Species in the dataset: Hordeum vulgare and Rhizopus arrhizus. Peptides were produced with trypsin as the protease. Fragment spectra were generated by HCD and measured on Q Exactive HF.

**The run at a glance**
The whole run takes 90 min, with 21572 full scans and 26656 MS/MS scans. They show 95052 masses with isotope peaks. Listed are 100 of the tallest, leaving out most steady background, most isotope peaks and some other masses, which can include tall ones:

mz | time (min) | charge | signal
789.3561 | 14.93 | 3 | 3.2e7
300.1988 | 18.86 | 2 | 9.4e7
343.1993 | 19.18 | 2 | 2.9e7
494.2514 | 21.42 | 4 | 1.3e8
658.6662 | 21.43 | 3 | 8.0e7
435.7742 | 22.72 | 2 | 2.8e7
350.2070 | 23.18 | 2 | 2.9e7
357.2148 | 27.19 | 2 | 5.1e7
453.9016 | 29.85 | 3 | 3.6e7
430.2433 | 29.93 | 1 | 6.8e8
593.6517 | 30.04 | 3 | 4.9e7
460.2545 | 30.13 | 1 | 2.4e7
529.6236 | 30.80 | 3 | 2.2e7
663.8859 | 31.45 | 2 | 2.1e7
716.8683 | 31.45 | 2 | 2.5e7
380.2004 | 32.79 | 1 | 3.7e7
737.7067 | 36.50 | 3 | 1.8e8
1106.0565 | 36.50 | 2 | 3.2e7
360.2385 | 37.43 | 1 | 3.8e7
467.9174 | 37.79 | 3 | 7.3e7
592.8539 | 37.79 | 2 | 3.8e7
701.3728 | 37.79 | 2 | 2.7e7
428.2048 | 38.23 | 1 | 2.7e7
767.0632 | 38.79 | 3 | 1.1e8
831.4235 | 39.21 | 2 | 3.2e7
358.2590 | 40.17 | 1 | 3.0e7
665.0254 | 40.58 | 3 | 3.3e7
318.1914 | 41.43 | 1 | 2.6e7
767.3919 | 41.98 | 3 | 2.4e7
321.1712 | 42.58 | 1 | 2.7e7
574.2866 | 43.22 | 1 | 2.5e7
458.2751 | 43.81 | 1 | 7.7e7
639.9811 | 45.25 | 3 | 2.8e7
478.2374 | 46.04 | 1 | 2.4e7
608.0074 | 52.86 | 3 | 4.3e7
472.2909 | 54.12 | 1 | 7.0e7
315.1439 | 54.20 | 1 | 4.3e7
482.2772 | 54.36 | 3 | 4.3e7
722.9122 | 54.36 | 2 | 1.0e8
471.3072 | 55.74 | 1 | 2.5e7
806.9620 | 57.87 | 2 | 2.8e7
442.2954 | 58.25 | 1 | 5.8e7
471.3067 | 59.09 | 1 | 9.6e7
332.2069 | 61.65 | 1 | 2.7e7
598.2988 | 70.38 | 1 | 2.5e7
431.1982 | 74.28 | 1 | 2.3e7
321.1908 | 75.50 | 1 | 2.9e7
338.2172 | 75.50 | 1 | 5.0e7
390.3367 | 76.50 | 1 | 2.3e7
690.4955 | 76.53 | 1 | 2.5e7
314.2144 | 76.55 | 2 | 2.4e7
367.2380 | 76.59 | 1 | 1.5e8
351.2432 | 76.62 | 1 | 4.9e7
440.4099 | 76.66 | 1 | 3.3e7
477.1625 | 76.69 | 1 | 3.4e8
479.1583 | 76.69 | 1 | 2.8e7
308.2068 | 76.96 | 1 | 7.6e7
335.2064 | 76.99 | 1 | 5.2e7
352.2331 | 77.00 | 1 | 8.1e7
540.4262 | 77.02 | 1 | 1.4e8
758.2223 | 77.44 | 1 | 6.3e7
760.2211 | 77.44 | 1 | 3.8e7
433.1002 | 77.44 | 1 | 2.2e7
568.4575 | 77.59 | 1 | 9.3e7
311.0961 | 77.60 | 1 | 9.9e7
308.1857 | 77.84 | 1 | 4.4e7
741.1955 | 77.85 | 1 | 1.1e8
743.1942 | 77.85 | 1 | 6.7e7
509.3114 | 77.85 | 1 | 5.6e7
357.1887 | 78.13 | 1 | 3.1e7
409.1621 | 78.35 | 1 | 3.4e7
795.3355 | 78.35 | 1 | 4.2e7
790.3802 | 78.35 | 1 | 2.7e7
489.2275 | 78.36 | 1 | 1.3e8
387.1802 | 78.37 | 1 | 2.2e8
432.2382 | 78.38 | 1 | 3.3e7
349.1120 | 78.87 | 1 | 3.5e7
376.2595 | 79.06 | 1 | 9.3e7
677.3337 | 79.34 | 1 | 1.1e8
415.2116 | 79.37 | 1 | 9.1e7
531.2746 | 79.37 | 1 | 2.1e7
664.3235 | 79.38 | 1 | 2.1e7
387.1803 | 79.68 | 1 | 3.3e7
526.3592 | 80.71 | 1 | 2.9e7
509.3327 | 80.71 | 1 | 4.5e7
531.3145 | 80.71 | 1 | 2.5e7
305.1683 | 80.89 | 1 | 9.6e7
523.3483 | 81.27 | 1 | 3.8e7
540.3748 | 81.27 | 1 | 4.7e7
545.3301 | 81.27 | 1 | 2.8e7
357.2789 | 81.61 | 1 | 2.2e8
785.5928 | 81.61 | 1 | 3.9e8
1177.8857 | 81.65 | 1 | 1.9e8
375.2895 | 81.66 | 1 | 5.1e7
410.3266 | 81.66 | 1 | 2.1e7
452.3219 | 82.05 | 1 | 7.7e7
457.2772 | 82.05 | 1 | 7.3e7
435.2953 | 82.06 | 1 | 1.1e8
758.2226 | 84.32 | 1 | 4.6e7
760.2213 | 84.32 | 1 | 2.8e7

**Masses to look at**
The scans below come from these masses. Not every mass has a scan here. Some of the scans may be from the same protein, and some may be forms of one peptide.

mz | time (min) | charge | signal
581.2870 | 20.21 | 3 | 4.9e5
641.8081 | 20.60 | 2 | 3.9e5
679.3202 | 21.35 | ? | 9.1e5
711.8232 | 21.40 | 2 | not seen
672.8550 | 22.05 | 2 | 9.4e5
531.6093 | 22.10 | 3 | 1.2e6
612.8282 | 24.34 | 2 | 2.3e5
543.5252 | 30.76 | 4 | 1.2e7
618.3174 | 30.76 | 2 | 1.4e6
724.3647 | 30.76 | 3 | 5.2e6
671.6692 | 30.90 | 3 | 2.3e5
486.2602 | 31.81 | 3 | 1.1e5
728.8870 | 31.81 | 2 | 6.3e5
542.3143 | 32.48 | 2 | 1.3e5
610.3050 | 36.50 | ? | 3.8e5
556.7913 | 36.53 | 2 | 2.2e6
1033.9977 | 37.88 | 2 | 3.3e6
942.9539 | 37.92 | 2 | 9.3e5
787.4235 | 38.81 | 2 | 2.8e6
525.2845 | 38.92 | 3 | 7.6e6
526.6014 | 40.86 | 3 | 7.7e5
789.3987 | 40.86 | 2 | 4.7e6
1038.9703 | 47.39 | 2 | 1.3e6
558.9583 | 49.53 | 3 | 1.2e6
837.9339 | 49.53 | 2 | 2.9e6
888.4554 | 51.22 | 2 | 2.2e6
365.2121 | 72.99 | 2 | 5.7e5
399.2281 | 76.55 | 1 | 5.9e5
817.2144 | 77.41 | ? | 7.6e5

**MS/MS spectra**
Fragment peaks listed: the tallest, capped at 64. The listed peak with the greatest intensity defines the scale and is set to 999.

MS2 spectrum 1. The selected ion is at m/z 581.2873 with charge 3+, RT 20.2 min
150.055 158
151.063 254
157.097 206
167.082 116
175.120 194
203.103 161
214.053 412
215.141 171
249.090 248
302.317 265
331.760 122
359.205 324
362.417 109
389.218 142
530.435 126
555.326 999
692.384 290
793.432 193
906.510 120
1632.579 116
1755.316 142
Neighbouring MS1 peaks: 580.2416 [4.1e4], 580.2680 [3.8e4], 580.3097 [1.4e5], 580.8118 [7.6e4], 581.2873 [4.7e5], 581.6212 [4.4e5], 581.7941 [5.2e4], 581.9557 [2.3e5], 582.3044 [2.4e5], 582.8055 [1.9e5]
Marked peaks: 175.120 -> y1, 359.205 -> y3, 555.326 -> y5, 692.384 -> y6, 793.432 -> y7, 906.510 -> y8, 249.090 -> b2, 215.141 -> IT internal
Match: TM(ox)TEEEVITHPVPSR
Conf.: 99%
From: Acetyl-coenzyme A synthetase (G6F64_005532, A0A9P6XAL9)

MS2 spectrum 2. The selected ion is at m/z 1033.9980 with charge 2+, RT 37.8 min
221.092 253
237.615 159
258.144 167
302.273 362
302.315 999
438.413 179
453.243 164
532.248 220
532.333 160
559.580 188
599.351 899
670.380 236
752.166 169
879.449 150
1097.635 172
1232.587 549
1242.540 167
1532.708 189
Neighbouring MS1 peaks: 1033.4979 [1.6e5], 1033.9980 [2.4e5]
Marked peaks: 599.351 -> y5, 670.380 -> y6, 1232.587 -> y12, 221.092 -> b2, 258.144 -> y2-17, 453.243 -> PNIQ internal
Match: YGLDATNVGDEGGFAPNIQK with an M+1 precursor
Conf.: 60%
Close rivals: something unlisted, probability 40%
From: phosphopyruvate hydratase (G6F51_003709, A0A9P6YH71), if the peptide is right

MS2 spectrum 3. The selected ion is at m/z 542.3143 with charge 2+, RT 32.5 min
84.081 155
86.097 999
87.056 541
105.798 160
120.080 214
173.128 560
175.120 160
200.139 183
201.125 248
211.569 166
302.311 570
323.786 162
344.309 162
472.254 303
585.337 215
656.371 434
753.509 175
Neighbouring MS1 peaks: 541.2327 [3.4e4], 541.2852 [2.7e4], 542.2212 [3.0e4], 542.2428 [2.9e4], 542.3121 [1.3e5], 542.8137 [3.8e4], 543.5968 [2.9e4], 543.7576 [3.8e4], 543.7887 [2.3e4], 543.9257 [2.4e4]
Marked peaks: 175.120 -> y1, 472.254 -> y4, 585.337 -> y5, 656.371 -> y6, 201.125 -> b2, 173.128 -> a2, 86.097 -> Imm-L/I, 87.056 -> Imm-N
Match: SLNIALPEAR
Conf.: 85%
Close rivals: something unlisted, probability 15%
From: Hyaluronan/mRNA-binding protein domain-containing protein (G6F51_010753, A0A9P6Y1D9)

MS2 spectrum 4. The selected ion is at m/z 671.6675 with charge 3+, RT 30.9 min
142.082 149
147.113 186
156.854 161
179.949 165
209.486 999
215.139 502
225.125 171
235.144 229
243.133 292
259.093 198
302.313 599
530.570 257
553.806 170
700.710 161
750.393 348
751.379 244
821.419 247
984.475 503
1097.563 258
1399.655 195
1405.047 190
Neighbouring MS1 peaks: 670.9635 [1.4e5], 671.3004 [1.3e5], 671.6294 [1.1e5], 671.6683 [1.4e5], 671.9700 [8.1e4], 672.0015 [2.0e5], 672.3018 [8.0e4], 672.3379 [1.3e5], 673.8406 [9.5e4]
Marked peaks: 147.113 -> y1, 750.393 -> y6, 821.419 -> y7, 984.475 -> y8, 1097.563 -> y9, 243.133 -> b2, 225.125 -> b2-18, 215.139 -> a2, 259.093 -> EE internal
Match: IEEELGSSAIYAGENFRK
Conf.: 90%
From: a variant or close relative of phosphopyruvate hydratase (G6F51_003709, A0A9P6YH71)

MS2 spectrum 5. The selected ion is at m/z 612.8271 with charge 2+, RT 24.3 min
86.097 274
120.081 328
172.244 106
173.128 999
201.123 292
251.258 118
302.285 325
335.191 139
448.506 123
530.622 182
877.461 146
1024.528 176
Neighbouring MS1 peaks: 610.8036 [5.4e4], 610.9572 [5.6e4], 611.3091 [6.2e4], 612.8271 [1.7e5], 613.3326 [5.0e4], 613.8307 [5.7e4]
Marked peaks: 335.191 -> y3, 877.461 -> y8, 1024.528 -> y9, 201.123 -> b2, 173.128 -> a2, 86.097 -> Imm-L/I, 120.081 -> Imm-F
Match: TVFTAQEISTK
Conf.: 80%
Close rivals: something unlisted, probability 20%
From: a variant or close relative of Uncharacterized protein (G6F51_010516, A0A9P6Y1B4), if the peptide is right

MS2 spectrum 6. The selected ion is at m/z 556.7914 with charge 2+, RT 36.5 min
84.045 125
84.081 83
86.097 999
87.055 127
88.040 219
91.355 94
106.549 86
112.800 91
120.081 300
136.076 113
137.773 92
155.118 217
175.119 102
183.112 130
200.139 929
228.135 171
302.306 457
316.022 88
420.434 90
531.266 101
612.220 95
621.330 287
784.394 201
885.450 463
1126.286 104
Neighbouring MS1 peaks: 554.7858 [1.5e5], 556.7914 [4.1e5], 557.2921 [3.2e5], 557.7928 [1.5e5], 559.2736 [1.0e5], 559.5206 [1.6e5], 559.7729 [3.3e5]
Marked peaks: 175.119 -> y1, 621.330 -> y5, 784.394 -> y6, 885.450 -> y7, 228.135 -> b2, 87.055 -> a1, 200.139 -> a2, 84.045 -> Imm-E-18, 86.097 -> Imm-L/I, 120.081 -> Imm-F, 136.076 -> Imm-Y
Match: NITYGELFR
Conf.: 80%
Close rivals: something unlisted, probability 20%
From: Acetyl-coenzyme A synthetase (G6F64_005532, A0A9P6XAL9), if the peptide is right

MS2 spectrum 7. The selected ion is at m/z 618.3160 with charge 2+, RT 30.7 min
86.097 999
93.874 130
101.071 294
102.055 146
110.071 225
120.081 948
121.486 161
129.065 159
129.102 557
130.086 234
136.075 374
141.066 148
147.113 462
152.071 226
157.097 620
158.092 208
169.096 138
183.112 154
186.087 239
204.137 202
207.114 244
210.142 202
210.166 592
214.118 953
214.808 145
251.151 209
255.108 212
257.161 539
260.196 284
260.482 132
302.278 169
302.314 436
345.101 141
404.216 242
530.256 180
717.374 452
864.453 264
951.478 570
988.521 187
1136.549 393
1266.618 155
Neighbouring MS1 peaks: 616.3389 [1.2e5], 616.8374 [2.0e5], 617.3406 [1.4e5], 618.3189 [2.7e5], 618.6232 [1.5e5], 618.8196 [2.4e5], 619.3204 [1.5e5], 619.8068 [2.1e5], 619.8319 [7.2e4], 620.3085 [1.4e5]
Marked peaks: 147.113 -> y1, 260.196 -> y2, 717.374 -> y6, 864.453 -> y7, 951.478 -> y8, 1136.549 -> y11, 157.097 -> b2, 214.118 -> b3, 130.086 -> y1-17, 129.102 -> a2, 101.071 -> GA-28 internal, 129.065 -> GA internal, 186.087 -> GGA internal, 86.097 -> Imm-L/I, 120.081 -> Imm-F
Match: VGGASFDDNLIK
Conf.: 99%
From: Uncharacterized protein (G6F51_010516, A0A9P6Y1B4)

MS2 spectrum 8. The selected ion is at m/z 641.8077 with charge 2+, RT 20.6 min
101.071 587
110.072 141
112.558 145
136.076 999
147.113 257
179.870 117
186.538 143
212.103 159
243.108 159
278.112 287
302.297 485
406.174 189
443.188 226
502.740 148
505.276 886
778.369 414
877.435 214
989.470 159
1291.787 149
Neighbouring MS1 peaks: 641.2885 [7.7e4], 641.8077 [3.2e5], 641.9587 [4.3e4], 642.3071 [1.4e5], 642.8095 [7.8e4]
Marked peaks: 147.113 -> y1, 505.276 -> y4, 778.369 -> y7, 877.435 -> y8, 278.112 -> b2, 406.174 -> b3, 212.103 -> PN internal, 243.108 -> NQ internal, 101.071 -> Imm-Q, 136.076 -> Imm-Y
Match: YNQVSADPNFK
Conf.: 99%
From: NADH:ubiquinone oxidoreductase 30kDa subunit domain-containing protein (G6F51_004757, A0A9P6YFF5)

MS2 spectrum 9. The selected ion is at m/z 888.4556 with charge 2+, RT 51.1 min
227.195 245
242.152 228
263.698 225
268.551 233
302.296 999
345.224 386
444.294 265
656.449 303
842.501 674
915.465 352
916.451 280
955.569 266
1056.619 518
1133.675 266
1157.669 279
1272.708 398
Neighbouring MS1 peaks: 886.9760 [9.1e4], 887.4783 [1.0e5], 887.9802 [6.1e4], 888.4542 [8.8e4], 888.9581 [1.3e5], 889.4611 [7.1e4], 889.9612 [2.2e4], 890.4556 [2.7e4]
Marked peaks: 345.224 -> y3, 444.294 -> y4, 656.449 -> y6, 842.501 -> y8, 1157.669 -> y11, 1272.708 -> y12
Match: SGETEDTTIADLVVGLR
Conf.: 90%
From: phosphopyruvate hydratase (G6F51_003709, A0A9P6YH71)

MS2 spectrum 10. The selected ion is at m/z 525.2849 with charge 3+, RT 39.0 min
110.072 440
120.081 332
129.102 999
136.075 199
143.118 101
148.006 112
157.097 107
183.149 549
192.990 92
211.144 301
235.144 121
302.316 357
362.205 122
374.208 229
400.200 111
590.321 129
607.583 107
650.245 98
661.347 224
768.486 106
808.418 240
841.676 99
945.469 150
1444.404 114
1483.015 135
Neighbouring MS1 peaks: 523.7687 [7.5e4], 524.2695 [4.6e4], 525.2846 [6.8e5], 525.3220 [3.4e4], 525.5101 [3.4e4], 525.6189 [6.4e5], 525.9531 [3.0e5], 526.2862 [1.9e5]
Marked peaks: 362.205 -> y4, 590.321 -> y6, 661.347 -> y7, 808.418 -> y8, 945.469 -> y9, 157.097 -> b2, 129.102 -> a2, 183.149 -> PL-28 internal, 211.144 -> PL internal, 374.208 -> PLY internal, 400.200 -> YVH internal, 110.072 -> Imm-H, 120.081 -> Imm-F, 136.075 -> Imm-Y
Match: GVPLYVHFADLAGSK
Conf.: 90%
From: phosphopyruvate hydratase (G6F51_003709, A0A9P6YH71)

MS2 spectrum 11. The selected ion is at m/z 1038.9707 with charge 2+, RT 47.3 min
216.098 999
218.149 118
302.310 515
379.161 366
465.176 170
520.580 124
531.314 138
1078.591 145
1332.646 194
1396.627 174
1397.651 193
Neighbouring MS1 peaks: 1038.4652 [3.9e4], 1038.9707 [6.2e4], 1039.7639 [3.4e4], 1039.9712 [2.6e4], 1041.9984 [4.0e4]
Marked peaks: 218.149 -> y2, 216.098 -> b2, 379.161 -> b3, 465.176 -> YWD internal
Match: SQYWDPTFEDTM(ox)DLIAK with an M+1 precursor
Conf.: 60%
Close rivals: something unlisted, probability 40%
From: Citrate synthase (G6F64_010033, A0A9P6X233), if the peptide is right

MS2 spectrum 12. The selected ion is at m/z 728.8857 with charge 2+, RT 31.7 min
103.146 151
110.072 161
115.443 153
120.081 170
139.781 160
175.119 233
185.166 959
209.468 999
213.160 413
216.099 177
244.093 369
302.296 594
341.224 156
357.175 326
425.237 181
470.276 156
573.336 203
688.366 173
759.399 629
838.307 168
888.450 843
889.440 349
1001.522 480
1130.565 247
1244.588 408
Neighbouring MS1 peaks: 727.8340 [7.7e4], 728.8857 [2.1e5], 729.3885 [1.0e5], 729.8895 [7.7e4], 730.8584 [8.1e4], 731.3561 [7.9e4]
Marked peaks: 175.119 -> y1, 573.336 -> y5, 688.366 -> y6, 759.399 -> y7, 888.450 -> y8, 1001.522 -> y9, 1130.565 -> y10, 1244.588 -> y11, 213.160 -> b2, 185.166 -> a2, 216.099 -> NE-28 internal, 244.093 -> NE internal, 357.175 -> LNE internal
Match: VLNELEADEVVAR
Conf.: 99%
From: Uncharacterized protein (G6F51_010516, A0A9P6Y1B4)

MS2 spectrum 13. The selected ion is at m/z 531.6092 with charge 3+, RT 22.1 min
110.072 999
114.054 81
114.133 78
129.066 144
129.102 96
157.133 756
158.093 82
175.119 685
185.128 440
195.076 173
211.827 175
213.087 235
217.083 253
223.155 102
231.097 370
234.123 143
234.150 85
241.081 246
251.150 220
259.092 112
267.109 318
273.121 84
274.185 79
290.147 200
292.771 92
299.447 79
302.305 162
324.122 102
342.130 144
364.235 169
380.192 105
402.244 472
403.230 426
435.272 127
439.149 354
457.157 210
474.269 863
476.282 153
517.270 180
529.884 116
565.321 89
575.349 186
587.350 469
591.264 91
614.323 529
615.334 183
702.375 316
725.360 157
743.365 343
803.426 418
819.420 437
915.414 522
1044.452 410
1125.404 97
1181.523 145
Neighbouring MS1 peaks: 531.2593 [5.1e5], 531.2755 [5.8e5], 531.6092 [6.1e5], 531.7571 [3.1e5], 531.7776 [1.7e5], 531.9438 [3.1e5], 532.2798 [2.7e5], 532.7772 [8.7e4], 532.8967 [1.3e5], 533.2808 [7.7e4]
Marked peaks: 175.119 -> y1, 274.185 -> y2, 402.244 -> y3, 517.270 -> y4, 614.323 -> y5, 743.365 -> y6, 915.414 -> y8, 1044.452 -> y9, 1181.523 -> y10, 591.264 -> y10(2+), 185.128 -> b2, 158.093 -> y1-17, 725.360 -> y6-18, 157.133 -> a2, 213.087 -> PD internal, 223.155 -> IH-28 internal, 251.150 -> IH internal, 267.109 -> HE internal, 342.130 -> DEP internal, 364.235 -> IIH internal, 380.192 -> IHE internal, 435.272 -> AIIH internal, 457.157 -> DEPD internal, 110.072 -> Imm-H
Match: IAIIHEGDEPDQVR with an M+1 precursor
Conf.: 99%
From: Acetyl-coenzyme A synthetase (G6F64_005532, A0A9P6XAL9)

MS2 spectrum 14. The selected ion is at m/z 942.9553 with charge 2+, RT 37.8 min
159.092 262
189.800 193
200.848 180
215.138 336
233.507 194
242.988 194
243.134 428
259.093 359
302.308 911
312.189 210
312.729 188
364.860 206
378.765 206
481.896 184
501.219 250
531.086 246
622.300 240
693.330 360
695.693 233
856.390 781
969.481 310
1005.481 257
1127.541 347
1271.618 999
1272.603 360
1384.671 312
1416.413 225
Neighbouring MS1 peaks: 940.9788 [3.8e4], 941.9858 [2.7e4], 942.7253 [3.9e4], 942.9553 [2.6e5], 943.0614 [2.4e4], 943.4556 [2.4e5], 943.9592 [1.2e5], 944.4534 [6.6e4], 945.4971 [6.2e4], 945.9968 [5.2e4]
Relative to scan 4, the neutral mass is about 128.08 Da lighter. Recurring here: that scan's b2. Moved by the same mass: scan 4's y6 to 622.300 (y5 here), y7 to 693.330 (y6 here), y8 to 856.390 (y7 here), y9 to 969.481 (y8 here).
Marked peaks: 622.300 -> y5, 693.330 -> y6, 856.390 -> y7, 969.481 -> y8, 1127.541 -> y10, 1271.618 -> y12, 1384.671 -> y13, 243.134 -> b2, 501.219 -> b4, 215.138 -> a2, 259.093 -> EE internal
Match: IEEELGSSAIYAGENFR
Conf.: 99%
From: a variant or close relative of phosphopyruvate hydratase (G6F51_003709, A0A9P6YH71)

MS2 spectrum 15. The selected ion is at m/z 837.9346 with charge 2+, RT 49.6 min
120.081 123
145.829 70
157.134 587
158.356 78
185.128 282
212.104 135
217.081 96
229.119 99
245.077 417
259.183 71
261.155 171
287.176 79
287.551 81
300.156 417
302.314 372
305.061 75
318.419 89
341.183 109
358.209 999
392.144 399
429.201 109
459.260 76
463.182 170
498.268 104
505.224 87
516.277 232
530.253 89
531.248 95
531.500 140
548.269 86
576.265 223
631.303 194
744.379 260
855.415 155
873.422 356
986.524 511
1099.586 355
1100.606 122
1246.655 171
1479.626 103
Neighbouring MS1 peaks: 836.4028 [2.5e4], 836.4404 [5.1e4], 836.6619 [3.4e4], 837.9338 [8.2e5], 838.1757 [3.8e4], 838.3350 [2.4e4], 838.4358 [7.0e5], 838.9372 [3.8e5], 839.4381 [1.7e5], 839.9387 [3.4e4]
Marked peaks: 261.155 -> y2, 358.209 -> y3, 459.260 -> y4, 516.277 -> y5, 631.303 -> y6, 744.379 -> y7, 873.422 -> y8, 986.524 -> y9, 1099.586 -> y10, 1246.655 -> y11, 185.128 -> b2, 300.156 -> b3, 429.201 -> b4, 576.265 -> b5, 341.183 -> y3-17, 498.268 -> y5-18, 855.415 -> y8-18, 157.134 -> a2, 548.269 -> a5, 212.104 -> PN internal, 217.081 -> DE-28 internal, 229.119 -> ID internal, 245.077 -> DE internal, 392.144 -> DEF internal, 120.081 -> Imm-F
Match: AIDEFLIELDGTPNK
Conf.: 99%
From: phosphopyruvate hydratase (G6F51_003709, A0A9P6YH71)

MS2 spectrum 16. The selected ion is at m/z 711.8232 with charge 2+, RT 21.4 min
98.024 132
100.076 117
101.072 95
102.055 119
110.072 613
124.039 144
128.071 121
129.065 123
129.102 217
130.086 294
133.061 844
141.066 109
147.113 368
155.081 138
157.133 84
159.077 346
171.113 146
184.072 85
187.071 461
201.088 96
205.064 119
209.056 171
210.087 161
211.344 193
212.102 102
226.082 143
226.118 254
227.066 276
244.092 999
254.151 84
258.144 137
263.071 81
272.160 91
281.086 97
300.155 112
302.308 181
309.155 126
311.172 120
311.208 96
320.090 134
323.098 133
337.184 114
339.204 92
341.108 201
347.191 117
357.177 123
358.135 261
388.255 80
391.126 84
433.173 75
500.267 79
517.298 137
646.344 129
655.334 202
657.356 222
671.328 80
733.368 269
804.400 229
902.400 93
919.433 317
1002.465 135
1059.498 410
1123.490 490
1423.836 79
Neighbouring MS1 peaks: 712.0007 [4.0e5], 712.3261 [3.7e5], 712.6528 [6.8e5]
Marked peaks: 147.113 -> y1, 388.255 -> y3, 517.298 -> y4, 646.344 -> y5, 733.368 -> y6, 804.400 -> y7, 919.433 -> y8, 1123.490 -> y10, 187.071 -> b2, 300.155 -> b3, 357.177 -> b4, 129.102 -> y1-18, 130.086 -> y1-17, 500.267 -> y4-17, 902.400 -> y8-17, 1059.498 -> y10-64, 159.077 -> a2, 272.160 -> a3, 320.090 -> GM(ox)D internal, 391.126 -> GM(ox)DA internal, 433.173 -> IGM(ox)D internal, 101.072 -> Imm-Q, 102.055 -> Imm-E
Match: DAIGM(ox)DASEEQIK
Conf.: 99%
From: Citrate synthase (G6F64_010033, A0A9P6X233)

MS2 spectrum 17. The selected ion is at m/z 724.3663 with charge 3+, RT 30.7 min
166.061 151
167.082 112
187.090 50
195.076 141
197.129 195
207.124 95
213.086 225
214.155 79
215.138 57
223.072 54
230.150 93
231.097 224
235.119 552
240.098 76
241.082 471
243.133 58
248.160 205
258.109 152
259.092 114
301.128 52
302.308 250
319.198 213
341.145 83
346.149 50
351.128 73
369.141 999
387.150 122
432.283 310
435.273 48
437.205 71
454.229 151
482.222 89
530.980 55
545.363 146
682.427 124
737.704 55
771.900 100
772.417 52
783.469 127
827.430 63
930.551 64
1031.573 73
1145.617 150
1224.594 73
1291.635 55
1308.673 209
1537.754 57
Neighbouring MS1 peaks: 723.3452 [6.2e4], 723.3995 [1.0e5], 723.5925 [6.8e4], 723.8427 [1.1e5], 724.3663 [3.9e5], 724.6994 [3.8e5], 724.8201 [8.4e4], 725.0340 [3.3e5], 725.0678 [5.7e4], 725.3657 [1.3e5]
Marked peaks: 248.160 -> y2, 319.198 -> y3, 432.283 -> y4, 545.363 -> y5, 682.427 -> y6, 783.469 -> y7, 930.551 -> y8, 1031.573 -> y9, 1145.617 -> y10, 1308.673 -> y11, 771.900 -> y13(2+), 259.092 -> b2, 387.150 -> b3, 230.150 -> y2-18, 827.430 -> y14-18(2+), 241.082 -> b2-18, 369.141 -> b3-18, 482.222 -> b4-18, 231.097 -> a2, 207.124 -> PH-28 internal, 215.138 -> IE-28 internal, 235.119 -> PH internal, 240.098 -> EQ-18 internal, 243.133 -> IE internal, 258.109 -> EQ internal, 301.128 -> HY internal, 435.273 -> HILA internal
Match: EEQIEPHYNTFTHILATK
Conf.: 99%
From: Enoyl reductase (ER) domain-containing protein (G6F64_004233, A0A9P6XCS4)

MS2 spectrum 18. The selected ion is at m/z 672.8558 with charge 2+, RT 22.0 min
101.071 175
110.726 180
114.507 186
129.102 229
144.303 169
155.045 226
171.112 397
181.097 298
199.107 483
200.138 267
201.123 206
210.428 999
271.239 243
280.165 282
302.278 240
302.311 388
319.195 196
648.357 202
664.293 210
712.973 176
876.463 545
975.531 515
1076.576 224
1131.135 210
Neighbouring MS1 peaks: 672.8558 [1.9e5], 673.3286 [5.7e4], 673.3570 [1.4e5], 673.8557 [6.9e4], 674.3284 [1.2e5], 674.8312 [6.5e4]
Marked peaks: 319.195 -> y3, 648.357 -> y6, 876.463 -> y8, 975.531 -> y9, 1076.576 -> y10, 129.102 -> y1-18, 200.138 -> y2-18, 201.123 -> y2-17, 155.045 -> b2-17
Match: GNPTVEVEVTTAK
Conf.: 90%
From: phosphopyruvate hydratase (G6F51_003709, A0A9P6YH71)

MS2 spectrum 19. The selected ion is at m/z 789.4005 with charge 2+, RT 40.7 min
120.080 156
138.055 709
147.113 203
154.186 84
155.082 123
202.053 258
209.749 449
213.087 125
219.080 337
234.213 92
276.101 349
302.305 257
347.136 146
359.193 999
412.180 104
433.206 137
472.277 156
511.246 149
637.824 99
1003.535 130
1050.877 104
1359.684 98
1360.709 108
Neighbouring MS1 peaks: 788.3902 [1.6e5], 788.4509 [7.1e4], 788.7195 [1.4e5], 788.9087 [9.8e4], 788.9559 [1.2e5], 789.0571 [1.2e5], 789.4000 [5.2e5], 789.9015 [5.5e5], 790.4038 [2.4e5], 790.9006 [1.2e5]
Marked peaks: 147.113 -> y1, 359.193 -> y3, 472.277 -> y4, 219.080 -> b2, 276.101 -> b3, 347.136 -> b4, 155.082 -> b2-64, 412.180 -> b5-64, 213.087 -> PD internal, 433.206 -> VAFD internal, 120.080 -> Imm-F
Match: AM(ox)GAEVVAFDVIPDK
Conf.: 99%
From: Enoyl reductase (ER) domain-containing protein (G6F64_004233, A0A9P6XCS4)

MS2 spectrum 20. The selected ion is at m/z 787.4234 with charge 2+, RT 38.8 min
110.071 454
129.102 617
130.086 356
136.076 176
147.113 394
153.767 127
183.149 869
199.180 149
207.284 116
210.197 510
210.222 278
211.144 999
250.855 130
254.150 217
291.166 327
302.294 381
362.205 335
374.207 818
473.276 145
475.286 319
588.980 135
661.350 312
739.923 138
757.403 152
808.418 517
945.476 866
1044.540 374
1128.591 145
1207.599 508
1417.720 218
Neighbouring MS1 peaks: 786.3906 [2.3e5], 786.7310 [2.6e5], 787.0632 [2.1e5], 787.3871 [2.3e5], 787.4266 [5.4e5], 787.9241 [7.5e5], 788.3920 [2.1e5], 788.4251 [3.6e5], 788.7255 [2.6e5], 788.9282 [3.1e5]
Same neutral mass as scan 10, in a different charge state and at about the same time. Recurring here: that scan's y4, y7, y8 and y9.
Marked peaks: 147.113 -> y1, 291.166 -> y3, 362.205 -> y4, 475.286 -> y5, 661.350 -> y7, 808.418 -> y8, 945.476 -> y9, 1044.540 -> y10, 1207.599 -> y11, 254.150 -> b3, 130.086 -> y1-17, 129.102 -> a2, 183.149 -> PL-28 internal, 211.144 -> PL internal, 374.207 -> PLY internal, 473.276 -> VPLY internal, 757.403 -> PLYVHF internal, 110.071 -> Imm-H, 136.076 -> Imm-Y
Match: GVPLYVHFADLAGSK
Conf.: 99%
From: phosphopyruvate hydratase (G6F51_003709, A0A9P6YH71)

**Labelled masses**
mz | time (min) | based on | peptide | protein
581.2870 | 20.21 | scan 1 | TM(ox)TEEEVITHPVPSR | Acetyl-coenzyme A synthetase (A0A9P6XAL9)
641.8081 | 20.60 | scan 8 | YNQVSADPNFK | NADH:ubiquinone oxidoreductase 30kDa subunit domain-containing protein (A0A9P6YFF5)
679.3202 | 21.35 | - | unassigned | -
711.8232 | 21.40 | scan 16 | DAIGM(ox)DASEEQIK | Citrate synthase (A0A9P6X233)
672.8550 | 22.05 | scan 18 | GNPTVEVEVTTAK | phosphopyruvate hydratase (A0A9P6YH71)
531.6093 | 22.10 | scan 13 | IAIIHEGDEPDQVR with an M+1 precursor | Acetyl-coenzyme A synthetase (A0A9P6XAL9)
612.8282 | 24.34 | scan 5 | TVFTAQEISTK (uncertain) | a variant or close relative of Uncharacterized protein (A0A9P6Y1B4), if the peptide is right
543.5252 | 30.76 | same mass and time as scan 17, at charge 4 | EEQIEPHYNTFTHILATK | Enoyl reductase (ER) domain-containing protein (A0A9P6XCS4)
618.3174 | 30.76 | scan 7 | VGGASFDDNLIK | Uncharacterized protein (A0A9P6Y1B4)
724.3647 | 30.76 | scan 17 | EEQIEPHYNTFTHILATK | Enoyl reductase (ER) domain-containing protein (A0A9P6XCS4)
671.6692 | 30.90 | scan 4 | IEEELGSSAIYAGENFRK | a variant or close relative of phosphopyruvate hydratase (A0A9P6YH71)
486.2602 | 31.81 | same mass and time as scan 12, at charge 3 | VLNELEADEVVAR | Uncharacterized protein (A0A9P6Y1B4)
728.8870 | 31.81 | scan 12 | VLNELEADEVVAR | Uncharacterized protein (A0A9P6Y1B4)
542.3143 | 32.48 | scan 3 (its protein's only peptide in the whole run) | SLNIALPEAR | Hyaluronan/mRNA-binding protein domain-containing protein (A0A9P6Y1D9) (rests on one peptide)
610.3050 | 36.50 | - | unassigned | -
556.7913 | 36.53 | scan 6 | NITYGELFR (uncertain) | Acetyl-coenzyme A synthetase (A0A9P6XAL9), if the peptide is right
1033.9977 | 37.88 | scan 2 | YGLDATNVGDEGGFAPNIQK with an M+1 precursor (uncertain) | phosphopyruvate hydratase (A0A9P6YH71), if the peptide is right
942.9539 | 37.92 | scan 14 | IEEELGSSAIYAGENFR | a variant or close relative of phosphopyruvate hydratase (A0A9P6YH71)
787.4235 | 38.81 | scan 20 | GVPLYVHFADLAGSK | phosphopyruvate hydratase (A0A9P6YH71)
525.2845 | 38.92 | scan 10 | GVPLYVHFADLAGSK | phosphopyruvate hydratase (A0A9P6YH71)
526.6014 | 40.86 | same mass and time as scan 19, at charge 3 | AM(ox)GAEVVAFDVIPDK | Enoyl reductase (ER) domain-containing protein (A0A9P6XCS4)
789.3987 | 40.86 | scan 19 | AM(ox)GAEVVAFDVIPDK | Enoyl reductase (ER) domain-containing protein (A0A9P6XCS4)
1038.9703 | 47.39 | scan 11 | SQYWDPTFEDTM(ox)DLIAK with an M+1 precursor (uncertain) | Citrate synthase (A0A9P6X233), if the peptide is right
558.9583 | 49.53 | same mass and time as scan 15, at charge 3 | AIDEFLIELDGTPNK | phosphopyruvate hydratase (A0A9P6YH71)
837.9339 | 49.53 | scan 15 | AIDEFLIELDGTPNK | phosphopyruvate hydratase (A0A9P6YH71)
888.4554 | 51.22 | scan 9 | SGETEDTTIADLVVGLR | phosphopyruvate hydratase (A0A9P6YH71)
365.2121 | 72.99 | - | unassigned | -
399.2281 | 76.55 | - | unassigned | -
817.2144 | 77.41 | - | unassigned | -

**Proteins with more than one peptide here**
- Scans 1 and 13: 2 peptides of Acetyl-coenzyme A synthetase (G6F64_005532, A0A9P6XAL9). These scans cover residues 2-16 and 102-115 of its 660 residues. Scan 6 may belong here too.
- Scans 4, 9, 10, 14, 15, 18 and 20: 6 peptides of phosphopyruvate hydratase (G6F51_003709, A0A9P6YH71) or of its close relatives. Scan 2 may belong here too.
- Scans 7 and 12: 2 peptides of Uncharacterized protein (G6F51_010516, A0A9P6Y1B4). These scans cover residues 231-242 and 364-376 of its 545 residues. Scan 5 may belong here too.
- Scans 17 and 19: 2 peptides of Enoyl reductase (ER) domain-containing protein (G6F64_004233, A0A9P6XCS4). These scans cover residues 200-214 and 232-249 of its 348 residues.